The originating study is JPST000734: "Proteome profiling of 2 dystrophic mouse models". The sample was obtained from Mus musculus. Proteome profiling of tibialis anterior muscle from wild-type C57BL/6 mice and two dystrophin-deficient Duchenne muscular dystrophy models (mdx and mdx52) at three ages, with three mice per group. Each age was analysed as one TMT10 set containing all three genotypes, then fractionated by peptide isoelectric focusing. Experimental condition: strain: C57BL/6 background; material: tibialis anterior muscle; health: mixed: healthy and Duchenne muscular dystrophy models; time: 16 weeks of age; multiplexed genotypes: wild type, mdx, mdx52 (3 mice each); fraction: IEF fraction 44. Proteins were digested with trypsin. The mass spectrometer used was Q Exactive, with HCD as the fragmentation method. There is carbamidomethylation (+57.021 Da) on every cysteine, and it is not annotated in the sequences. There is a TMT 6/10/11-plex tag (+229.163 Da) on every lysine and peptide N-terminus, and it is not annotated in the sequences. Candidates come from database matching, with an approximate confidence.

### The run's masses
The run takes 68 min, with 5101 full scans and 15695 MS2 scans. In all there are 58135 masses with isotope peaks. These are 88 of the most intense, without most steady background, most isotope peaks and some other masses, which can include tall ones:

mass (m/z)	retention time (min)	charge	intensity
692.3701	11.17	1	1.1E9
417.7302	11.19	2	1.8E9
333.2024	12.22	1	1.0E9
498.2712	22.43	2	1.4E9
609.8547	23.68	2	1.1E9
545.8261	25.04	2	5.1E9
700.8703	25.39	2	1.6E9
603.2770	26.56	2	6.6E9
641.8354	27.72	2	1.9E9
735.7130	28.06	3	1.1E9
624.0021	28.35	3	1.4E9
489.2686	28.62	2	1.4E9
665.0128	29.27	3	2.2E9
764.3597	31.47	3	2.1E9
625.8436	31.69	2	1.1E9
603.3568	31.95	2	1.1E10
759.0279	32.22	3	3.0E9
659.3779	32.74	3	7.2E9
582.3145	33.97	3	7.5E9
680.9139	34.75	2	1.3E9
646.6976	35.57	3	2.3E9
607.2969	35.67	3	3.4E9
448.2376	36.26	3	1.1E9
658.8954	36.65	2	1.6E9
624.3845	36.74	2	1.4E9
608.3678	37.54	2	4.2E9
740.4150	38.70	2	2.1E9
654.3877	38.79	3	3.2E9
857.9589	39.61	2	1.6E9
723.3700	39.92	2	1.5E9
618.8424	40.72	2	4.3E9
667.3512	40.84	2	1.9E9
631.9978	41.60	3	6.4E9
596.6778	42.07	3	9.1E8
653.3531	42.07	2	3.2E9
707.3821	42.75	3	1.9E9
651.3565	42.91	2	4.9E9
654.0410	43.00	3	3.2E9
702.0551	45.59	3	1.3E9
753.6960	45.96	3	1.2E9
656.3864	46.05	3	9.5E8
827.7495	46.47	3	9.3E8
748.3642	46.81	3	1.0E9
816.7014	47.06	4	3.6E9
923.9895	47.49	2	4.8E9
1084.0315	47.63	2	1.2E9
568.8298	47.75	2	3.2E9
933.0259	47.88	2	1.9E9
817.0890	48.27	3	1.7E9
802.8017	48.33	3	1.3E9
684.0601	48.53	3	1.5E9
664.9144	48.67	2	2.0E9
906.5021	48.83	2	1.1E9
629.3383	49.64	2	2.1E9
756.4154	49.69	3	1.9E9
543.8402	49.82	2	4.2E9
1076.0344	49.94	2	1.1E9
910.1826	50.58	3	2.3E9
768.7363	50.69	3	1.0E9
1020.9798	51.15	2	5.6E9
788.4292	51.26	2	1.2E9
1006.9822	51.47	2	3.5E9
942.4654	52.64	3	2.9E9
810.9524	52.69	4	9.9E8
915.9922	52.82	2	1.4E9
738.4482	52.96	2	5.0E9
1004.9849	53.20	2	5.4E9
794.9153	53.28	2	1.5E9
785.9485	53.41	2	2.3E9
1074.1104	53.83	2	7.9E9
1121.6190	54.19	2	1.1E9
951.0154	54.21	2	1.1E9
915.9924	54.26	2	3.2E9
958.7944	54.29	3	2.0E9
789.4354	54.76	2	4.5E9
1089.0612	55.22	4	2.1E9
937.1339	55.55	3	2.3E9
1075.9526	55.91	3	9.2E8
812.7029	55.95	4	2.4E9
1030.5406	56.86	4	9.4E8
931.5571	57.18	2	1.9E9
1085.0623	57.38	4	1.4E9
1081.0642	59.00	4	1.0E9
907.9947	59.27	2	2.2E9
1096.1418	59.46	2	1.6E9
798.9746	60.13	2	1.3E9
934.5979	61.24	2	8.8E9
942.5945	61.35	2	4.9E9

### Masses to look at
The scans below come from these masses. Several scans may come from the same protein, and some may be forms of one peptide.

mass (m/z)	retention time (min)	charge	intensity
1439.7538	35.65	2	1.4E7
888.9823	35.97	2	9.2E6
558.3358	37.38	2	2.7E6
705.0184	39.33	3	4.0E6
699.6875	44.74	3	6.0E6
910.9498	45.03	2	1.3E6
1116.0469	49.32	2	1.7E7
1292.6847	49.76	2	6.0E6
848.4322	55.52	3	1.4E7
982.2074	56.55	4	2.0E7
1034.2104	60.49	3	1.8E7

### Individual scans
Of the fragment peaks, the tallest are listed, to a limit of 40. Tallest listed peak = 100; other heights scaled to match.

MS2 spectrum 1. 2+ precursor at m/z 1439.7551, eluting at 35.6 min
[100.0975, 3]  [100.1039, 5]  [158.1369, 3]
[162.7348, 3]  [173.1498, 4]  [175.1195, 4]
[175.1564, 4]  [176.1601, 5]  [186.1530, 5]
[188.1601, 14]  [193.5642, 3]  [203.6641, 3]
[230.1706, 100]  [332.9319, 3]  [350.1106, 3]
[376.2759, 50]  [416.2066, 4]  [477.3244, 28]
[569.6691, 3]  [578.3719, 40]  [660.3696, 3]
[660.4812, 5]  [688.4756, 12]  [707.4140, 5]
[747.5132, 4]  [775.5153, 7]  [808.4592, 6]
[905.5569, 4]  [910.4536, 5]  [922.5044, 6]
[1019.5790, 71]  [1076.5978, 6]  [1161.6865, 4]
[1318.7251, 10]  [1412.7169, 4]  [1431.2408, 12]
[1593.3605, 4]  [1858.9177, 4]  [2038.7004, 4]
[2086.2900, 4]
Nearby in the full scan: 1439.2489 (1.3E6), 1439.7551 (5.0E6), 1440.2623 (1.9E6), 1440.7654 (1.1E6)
Call: TKSEN(+0.98)GLEFTSSGSANTETTK via the M+1 peak, 90%
Assigned peaks: tag ion (230.1706); b5+ (1019.5790); y1+ (376.2759); y3+ (578.3719); y2+ (477.3244); b2+ (688.4756); b8+ (1318.7251); b3+ (775.5153); y5+ (808.4592); y6+ (922.5044); b6+ (1076.5978); a2+ (660.4812); y4+ (707.4140); y16+ (1858.9177); y12+ (1412.7169); a3+ (747.5132)

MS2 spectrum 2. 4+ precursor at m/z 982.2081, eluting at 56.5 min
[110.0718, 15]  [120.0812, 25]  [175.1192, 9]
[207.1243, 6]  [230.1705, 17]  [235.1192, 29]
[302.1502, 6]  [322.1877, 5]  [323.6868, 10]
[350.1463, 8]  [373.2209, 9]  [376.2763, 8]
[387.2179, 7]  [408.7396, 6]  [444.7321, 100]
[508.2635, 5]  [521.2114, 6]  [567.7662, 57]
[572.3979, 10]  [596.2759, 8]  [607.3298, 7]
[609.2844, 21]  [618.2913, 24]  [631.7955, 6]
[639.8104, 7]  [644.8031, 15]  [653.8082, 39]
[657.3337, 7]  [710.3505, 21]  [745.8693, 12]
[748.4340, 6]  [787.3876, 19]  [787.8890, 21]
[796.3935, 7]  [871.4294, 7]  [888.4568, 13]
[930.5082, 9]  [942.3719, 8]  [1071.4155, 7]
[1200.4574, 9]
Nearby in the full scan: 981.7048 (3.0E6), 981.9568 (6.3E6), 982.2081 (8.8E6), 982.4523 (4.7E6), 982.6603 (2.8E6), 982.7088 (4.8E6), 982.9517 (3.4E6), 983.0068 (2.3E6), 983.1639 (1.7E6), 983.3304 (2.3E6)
Call: RGCAVDMDTALATFIPHDNGPAAIEECCNWFR via the M+2 peak, 85%; alternatively RGCAVDMDTALATFIPHDN(+0.98)GPAAIEECCNWFR via the M+1 peak, 5%
The extra dalton could be deamidation or an isotope peak.
Assigned peaks, assuming the first: b6++ (444.7321); b8++ (567.7662); b10++ (653.8082); internal PH (235.1192); imm F (120.0812); b9++ (618.2913); b9-H2O++ (609.2844); b11++ (710.3505); b13-H2O++ 13C (787.8890); b13-H2O++ (787.3876); tag ion (230.1705); b10-H2O++ (644.8031); imm H (110.0718); b6+ (888.4568); b12++ (745.8693); y8+ (1200.4574); y1+ (175.1192); internal PHD (350.1463); y6+ (942.3719); b5++ (387.2179); b4-NH3+ (657.3337); b6-NH3+ (871.4294); y7+ (1071.4155); b13++ (796.3935); internal PH-CO (207.1243); internal PHDNG (521.2114); y3+ (508.2635); y2+ (322.1877)

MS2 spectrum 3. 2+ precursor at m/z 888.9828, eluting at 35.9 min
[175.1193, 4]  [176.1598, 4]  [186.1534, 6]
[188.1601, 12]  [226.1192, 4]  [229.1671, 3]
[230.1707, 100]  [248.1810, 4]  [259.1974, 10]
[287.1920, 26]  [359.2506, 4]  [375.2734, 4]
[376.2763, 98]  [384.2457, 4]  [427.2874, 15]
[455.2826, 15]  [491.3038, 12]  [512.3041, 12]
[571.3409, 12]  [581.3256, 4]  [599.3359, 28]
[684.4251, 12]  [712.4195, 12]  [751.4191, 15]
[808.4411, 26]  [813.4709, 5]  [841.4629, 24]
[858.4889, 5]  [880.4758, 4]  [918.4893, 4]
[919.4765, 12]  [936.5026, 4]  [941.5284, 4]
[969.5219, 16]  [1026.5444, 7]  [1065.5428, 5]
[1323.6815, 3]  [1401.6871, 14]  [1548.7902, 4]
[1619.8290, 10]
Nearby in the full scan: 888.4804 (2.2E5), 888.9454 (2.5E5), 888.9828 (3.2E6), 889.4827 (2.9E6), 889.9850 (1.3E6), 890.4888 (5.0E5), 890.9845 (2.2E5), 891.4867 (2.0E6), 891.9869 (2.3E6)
Call: GPAGSIEQGPYDK, 99%
Assigned peaks: tag ion (230.1707); y1+ (376.2763); b5+ (599.3359); y5+ (808.4411); b1+ (287.1920); b7+ (841.4629); b8+ (969.5219); b3+ (455.2826); y4+ (751.4191); a3+ (427.2874); b12+ (1401.6871); a5+ (571.3409); b4+ (512.3041); a6+ (684.4251); b6+ (712.4195); y6-NH3+ (919.4765); y2+ (491.3038); a1+ (259.1974); b9+ (1026.5444); y7+ (1065.5428); a7+ (813.4709); b5-H2O+ (581.3256); a8+ (941.5284); y6-H2O+ (918.4893); y1-NH3+ (359.2506); b2+ (384.2457); prec-NH3++ (880.4758); y6+ (936.5026); internal PAG (226.1192)

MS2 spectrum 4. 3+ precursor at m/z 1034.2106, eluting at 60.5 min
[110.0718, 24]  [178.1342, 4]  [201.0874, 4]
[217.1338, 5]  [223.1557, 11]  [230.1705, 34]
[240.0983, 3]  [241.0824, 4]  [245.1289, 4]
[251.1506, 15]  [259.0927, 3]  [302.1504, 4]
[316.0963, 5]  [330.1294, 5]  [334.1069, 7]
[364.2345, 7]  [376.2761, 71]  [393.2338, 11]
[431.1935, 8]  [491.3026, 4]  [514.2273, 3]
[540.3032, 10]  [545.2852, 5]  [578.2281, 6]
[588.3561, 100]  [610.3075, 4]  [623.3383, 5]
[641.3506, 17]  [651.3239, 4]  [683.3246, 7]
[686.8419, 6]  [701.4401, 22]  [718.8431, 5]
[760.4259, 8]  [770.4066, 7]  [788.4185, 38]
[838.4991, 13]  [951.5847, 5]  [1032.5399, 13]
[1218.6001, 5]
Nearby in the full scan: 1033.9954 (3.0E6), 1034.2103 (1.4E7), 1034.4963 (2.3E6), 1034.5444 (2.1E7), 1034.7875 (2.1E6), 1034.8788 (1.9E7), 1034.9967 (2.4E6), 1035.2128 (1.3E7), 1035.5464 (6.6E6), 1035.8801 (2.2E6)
Call: YFTFPFGEM(+15.99)ALSAEEALIHLPDK, 99%
Assigned peaks: y3+ (588.3561); y1+ (376.2761); b4+ (788.4185); tag ion (230.1705); imm H (110.0718); y4+ (701.4401); b3+ (641.3506); internal IH (251.1506); y5+ (838.4991); b6+ (1032.5399); b1+ (393.2338); internal IH-CO (223.1557); b2+ (540.3032); internal PFGE (431.1935); a4+ (760.4259); internal GEM(+15.99) (334.1069); internal LIH (364.2345); b4-H2O+ (770.4066); internal PFGEM(+15.99) (578.2281); y6+ (951.5847); internal GEM(+15.99)-H2O (316.0963); internal FP-CO (217.1338); internal AEE (330.1294); b3-H2O+ (623.3383); b8+ (1218.6001); y2+ (491.3026); internal AE (201.0874); internal PFG (302.1504); internal EE-H2O (241.0824); internal FP (245.1289); internal EE (259.0927)

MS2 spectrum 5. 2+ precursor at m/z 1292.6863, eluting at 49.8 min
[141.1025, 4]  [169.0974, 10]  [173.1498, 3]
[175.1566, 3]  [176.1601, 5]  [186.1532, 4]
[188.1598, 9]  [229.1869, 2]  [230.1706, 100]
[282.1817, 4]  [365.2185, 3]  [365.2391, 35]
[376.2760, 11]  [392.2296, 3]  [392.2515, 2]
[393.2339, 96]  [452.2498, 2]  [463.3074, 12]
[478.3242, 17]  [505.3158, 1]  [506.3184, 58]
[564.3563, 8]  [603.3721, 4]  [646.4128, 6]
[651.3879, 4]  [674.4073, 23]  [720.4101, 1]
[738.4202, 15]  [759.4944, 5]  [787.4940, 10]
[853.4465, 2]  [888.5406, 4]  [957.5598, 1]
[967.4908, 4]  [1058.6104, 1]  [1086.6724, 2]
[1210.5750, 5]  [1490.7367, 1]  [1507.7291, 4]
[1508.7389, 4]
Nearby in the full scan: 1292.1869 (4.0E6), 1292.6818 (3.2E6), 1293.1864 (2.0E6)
Call: YLPAITSTPTVNENDSSTSK via the M+1 peak, 99%
Assigned peaks: tag ion (230.1706); b1+ (393.2339); b2+ (506.3184); a1+ (365.2391); b4+ (674.4073); a2+ (478.3242); y5+ (738.4202); y2+ (463.3074); y1+ (376.2760); internal PA (169.0974); b5+ (787.4940); y3+ (564.3563); a4+ (646.4128); a5+ (759.4944); y9+ (1210.5750); y4+ (651.3879); internal PA-CO (141.1025); b3+ (603.3721); y7+ (967.4908); internal LPA (282.1817); b6+ (888.5406); y6+ (853.4465); b8-H2O+ (1058.6104); b7-H2O+ (957.5598); y5-H2O+ (720.4101)

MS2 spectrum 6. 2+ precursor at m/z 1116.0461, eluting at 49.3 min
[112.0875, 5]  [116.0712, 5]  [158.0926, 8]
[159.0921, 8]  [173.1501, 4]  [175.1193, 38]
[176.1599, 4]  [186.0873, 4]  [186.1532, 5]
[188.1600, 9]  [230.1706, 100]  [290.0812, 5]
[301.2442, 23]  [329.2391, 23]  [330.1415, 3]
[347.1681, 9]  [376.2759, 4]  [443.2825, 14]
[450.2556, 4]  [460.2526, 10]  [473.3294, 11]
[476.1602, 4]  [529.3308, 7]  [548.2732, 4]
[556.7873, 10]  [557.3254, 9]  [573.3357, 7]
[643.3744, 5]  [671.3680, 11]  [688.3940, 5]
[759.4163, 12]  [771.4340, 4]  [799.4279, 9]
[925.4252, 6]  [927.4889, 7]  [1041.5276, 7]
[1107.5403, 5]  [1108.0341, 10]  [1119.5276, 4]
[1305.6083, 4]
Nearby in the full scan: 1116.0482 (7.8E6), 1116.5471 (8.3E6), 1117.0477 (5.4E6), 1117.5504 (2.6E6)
Call: VNNNQQNAACEWLLGDR, 99%
Assigned peaks: tag ion (230.1706); y1+ (175.1193); b1+ (329.2391); a1+ (301.2442); b2+ (443.2825); y6+ (759.4163); b4+ (671.3680); prec-NH3++ 13C (1108.0341); y4+ (460.2526); b3+ (557.3254); y3+ (347.1681); b5+ (799.4279); imm W (159.0921); y1-NH3+ (158.0926); a3+ (529.3308); y5+ (573.3357); b7+ (1041.5276); b6+ (927.4889); internal CE (290.0812); imm R-NH3 (112.0875); a4+ (643.3744); prec-NH3++ (1107.5403); y9+ (1119.5276); internal CEW (476.1602); a5+ (771.4340); internal NA (186.0873); y3-NH3+ (330.1415)

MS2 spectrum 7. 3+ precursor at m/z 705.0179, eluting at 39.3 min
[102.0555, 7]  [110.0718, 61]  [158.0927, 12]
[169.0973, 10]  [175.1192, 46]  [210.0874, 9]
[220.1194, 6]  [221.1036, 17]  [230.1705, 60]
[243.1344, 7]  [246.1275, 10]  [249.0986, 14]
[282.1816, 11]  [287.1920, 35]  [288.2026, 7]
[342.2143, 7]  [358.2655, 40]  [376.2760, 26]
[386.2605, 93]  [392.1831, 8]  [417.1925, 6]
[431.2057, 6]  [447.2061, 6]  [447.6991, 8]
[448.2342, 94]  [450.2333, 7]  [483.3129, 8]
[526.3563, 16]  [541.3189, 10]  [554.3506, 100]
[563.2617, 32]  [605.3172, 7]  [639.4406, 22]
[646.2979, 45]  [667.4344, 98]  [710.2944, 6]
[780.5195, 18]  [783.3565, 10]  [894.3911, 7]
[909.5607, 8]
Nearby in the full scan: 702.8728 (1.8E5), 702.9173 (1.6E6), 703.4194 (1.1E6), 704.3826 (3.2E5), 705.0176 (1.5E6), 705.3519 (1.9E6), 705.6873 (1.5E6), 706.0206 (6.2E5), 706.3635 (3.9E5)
Call: GVPALIENDQHM(+15.99)N(+0.98)CIR, 98%
Assigned peaks: b4+ (554.3506); b5+ (667.4344); y3+ (448.2342); b2+ (386.2605); imm H (110.0718); tag ion (230.1705); y1+ (175.1192); y5-CH4SO+ (646.2979); a2+ (358.2655); b1+ (287.1920); y4+ (563.2617); a5+ (639.4406); b6+ (780.5195); a4+ (526.3563); y1-NH3+ (158.0927); internal PAL (282.1816); internal PA (169.0973); y6-CH4SO+ (783.3565); b7+ (909.5607); b3+ (483.3129); imm E (102.0555); y2+ (288.2026); internal IE (243.1344); y5+ (710.2944); y3-NH3+ (431.2057)

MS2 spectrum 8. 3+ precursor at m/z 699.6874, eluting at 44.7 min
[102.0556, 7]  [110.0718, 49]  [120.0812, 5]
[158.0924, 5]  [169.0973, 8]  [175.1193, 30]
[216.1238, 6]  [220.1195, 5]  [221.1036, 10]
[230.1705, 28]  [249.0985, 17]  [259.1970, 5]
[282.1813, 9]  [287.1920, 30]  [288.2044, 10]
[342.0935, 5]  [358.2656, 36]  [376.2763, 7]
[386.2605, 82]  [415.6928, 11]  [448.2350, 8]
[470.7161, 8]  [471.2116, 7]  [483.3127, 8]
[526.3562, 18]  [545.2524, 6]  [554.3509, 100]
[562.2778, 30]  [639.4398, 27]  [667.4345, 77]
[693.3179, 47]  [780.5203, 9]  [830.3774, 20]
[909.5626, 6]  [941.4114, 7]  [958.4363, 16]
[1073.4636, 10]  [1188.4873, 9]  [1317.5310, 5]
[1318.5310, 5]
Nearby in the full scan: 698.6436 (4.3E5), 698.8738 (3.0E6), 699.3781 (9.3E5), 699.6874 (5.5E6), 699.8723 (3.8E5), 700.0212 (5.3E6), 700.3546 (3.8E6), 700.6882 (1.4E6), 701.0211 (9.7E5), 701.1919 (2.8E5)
Against scan 7, this peptide measures about 15.99 Da lighter. The peaks in common include that scan's b3+, b4+, b5+, b6+, b7+, y1+, y2+ and y3+.
Call: GVPALIEN(+0.98)DQHMNCIR, 99%
Assigned peaks: b4+ (554.3509); b2+ (386.2605); b5+ (667.4345); imm H (110.0718); y5+ (693.3179); a2+ (358.2656); b1+ (287.1920); y1+ (175.1193); y4+ (562.2778); tag ion (230.1705); a5+ (639.4398); y6+ (830.3774); a4+ (526.3562); y7+ (958.4363); y6++ (415.6928); y2+ (288.2044); y8+ (1073.4636); internal PAL (282.1813); y9+ (1188.4873); b6+ (780.5203); internal PA (169.0973); b3+ (483.3127); y3+ (448.2350); y7-NH3+ (941.4114); y7-NH3++ (471.2116); imm E (102.0556); b7+ (909.5626); y4-NH3+ (545.2524); y1-NH3+ (158.0924); a1+ (259.1970); y10+ 13C (1318.5310); y10+ (1317.5310)

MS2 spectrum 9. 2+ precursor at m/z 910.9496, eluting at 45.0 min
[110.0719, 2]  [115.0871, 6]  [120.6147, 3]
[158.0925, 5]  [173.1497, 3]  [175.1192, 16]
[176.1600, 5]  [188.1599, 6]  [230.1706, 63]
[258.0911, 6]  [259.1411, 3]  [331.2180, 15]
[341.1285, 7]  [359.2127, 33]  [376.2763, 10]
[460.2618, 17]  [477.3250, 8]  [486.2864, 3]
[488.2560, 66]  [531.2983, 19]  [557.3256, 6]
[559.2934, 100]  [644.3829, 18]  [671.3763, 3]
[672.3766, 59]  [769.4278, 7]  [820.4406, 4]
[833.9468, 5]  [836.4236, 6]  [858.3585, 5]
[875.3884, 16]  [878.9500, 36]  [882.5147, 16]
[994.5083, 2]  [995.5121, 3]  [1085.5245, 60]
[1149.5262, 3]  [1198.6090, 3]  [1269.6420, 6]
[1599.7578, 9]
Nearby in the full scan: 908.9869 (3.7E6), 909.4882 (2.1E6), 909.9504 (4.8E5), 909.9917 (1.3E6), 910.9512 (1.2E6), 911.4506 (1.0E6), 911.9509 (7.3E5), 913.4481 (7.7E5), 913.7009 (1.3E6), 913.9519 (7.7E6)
Call: EEAIPLPCM(+15.99)CVTR, 99%
Assigned peaks: b3+ (559.2934); b2+ (488.2560); tag ion (230.1706); y9-CH4SO+ (1085.5245); b4+ (672.3766); prec-CH4SO++ (878.9500); b1+ (359.2127); a3+ (531.2983); a4+ (644.3829); a2+ (460.2618); y1+ (175.1192); b6+ (882.5147); y7-CH4SO+ (875.3884); a1+ (331.2180); b5+ (769.4278); internal PC (258.0911); y11-CH4SO+ (1269.6420); y1-NH3+ (158.0925); y10-CH4SO+ (1198.6090); y9+ (1149.5262); y2-NH3+ (259.1411)

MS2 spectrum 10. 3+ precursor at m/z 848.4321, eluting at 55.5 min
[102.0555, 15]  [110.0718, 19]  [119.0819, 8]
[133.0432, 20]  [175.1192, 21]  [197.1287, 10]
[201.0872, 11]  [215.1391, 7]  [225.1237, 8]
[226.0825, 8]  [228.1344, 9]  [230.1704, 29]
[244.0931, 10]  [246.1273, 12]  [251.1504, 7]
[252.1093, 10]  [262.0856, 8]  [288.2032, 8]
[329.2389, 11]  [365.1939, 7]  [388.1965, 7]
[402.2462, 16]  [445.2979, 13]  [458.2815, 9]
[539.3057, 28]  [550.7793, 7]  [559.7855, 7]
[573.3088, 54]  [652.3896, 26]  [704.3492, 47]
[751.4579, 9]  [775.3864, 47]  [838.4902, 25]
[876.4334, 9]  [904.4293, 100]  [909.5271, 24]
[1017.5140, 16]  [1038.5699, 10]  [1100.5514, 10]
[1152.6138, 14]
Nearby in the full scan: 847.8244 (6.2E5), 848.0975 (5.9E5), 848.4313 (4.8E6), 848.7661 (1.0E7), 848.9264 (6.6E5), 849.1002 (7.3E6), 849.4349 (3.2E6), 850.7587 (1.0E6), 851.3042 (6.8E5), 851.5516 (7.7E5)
Call: VEDMAELTCLNEASVLHNLR, 99%
Assigned peaks: b6+ (904.4293); b3+ (573.3088); b5+ (775.3864); b4+ (704.3492); tag ion (230.1704); y4+ (539.3057); y5+ (652.3896); y7+ (838.4902); y8+ (909.5271); y1+ (175.1192); imm C(cam) (133.0432); imm H (110.0718); y3+ (402.2462); b7+ (1017.5140); imm E (102.0555); y10+ (1152.6138); internal AE (201.0872); b1+ (329.2389); internal NE (244.0931); internal HN (252.1093); internal LT-H2O (197.1287); y9+ (1038.5699); b8-H2O+ (1100.5514); b2+ (458.2815); internal LN (228.1344); y15-NH3++ (876.4334); y6+ (751.4579); y2+ (288.2032); internal NE-H2O (226.0825); internal TC (262.0856); internal LH (251.1504); internal LHN (365.1939); internal LT (215.1391)

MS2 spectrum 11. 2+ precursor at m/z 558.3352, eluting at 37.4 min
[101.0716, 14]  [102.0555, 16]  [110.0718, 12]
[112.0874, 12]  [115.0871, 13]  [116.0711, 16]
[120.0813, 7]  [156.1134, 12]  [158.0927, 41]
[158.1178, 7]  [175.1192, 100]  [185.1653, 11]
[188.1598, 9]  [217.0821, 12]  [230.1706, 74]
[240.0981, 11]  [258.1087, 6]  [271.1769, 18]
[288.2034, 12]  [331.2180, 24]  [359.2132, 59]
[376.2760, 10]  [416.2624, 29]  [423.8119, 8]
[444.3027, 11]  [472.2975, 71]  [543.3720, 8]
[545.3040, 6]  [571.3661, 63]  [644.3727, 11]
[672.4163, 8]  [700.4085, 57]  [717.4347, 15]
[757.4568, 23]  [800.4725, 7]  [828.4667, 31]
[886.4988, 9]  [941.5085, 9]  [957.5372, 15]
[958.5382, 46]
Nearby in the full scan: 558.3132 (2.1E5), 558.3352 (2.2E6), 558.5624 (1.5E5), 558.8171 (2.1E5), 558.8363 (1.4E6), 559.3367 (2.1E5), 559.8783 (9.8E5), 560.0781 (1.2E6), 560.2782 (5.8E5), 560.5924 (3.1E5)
Call: ELVEQLR, 99%
Assigned peaks: y1+ (175.1192); tag ion (230.1706); b2+ (472.2975); b3+ (571.3661); b1+ (359.2132); b4+ (700.4085); y1-NH3+ (158.0927); b5+ (828.4667); y3+ (416.2624); a1+ (331.2180); y6+ (757.4568); y2-NH3+ (271.1769); imm E (102.0555); imm Q (101.0716); y2+ (288.2034); imm R-NH3 (112.0874); internal EQ-H2O (240.0981); a2+ (444.3027); y5+ (644.3727); a4+ (672.4163); a3+ (543.3720); a5+ (800.4725); y4+ (545.3040); internal EQ (258.1087)

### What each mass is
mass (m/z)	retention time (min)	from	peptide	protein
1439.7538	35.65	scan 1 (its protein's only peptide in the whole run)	TKSEN(+0.98)GLEFTSSGSANTETTK via the M+1 peak	Vdac1 (rests on one peptide)
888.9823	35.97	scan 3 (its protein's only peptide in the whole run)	GPAGSIEQGPYDK	Clcc1 (rests on one peptide)
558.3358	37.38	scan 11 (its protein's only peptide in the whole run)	ELVEQLR	Lrch1 (rests on one peptide)
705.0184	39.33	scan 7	GVPALIENDQHM(+15.99)N(+0.98)CIR	Agl
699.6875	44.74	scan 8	GVPALIEN(+0.98)DQHMNCIR	Agl
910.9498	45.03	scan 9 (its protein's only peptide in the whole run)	EEAIPLPCM(+15.99)CVTR	Fbxo30 (rests on one peptide)
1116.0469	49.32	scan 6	VNNNQQNAACEWLLGDR	Ubac1
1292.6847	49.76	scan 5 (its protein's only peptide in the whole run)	YLPAITSTPTVNENDSSTSK via the M+1 peak	Pcm1 (rests on one peptide)
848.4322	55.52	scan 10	VEDMAELTCLNEASVLHNLR	Myh11
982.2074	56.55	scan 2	RGCAVDMDTALATFIPHDNGPAAIEECCNWFR via the M+2 peak	Agl
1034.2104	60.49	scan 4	YFTFPFGEM(+15.99)ALSAEEALIHLPDK	Agl

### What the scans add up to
- Scans 2, 4, 7 and 8: 3 peptides of Glycogen debranching enzyme (Agl, F8VPN4). These scans cover residues 270-285, 344-375 and 429-451 of its 1532 residues.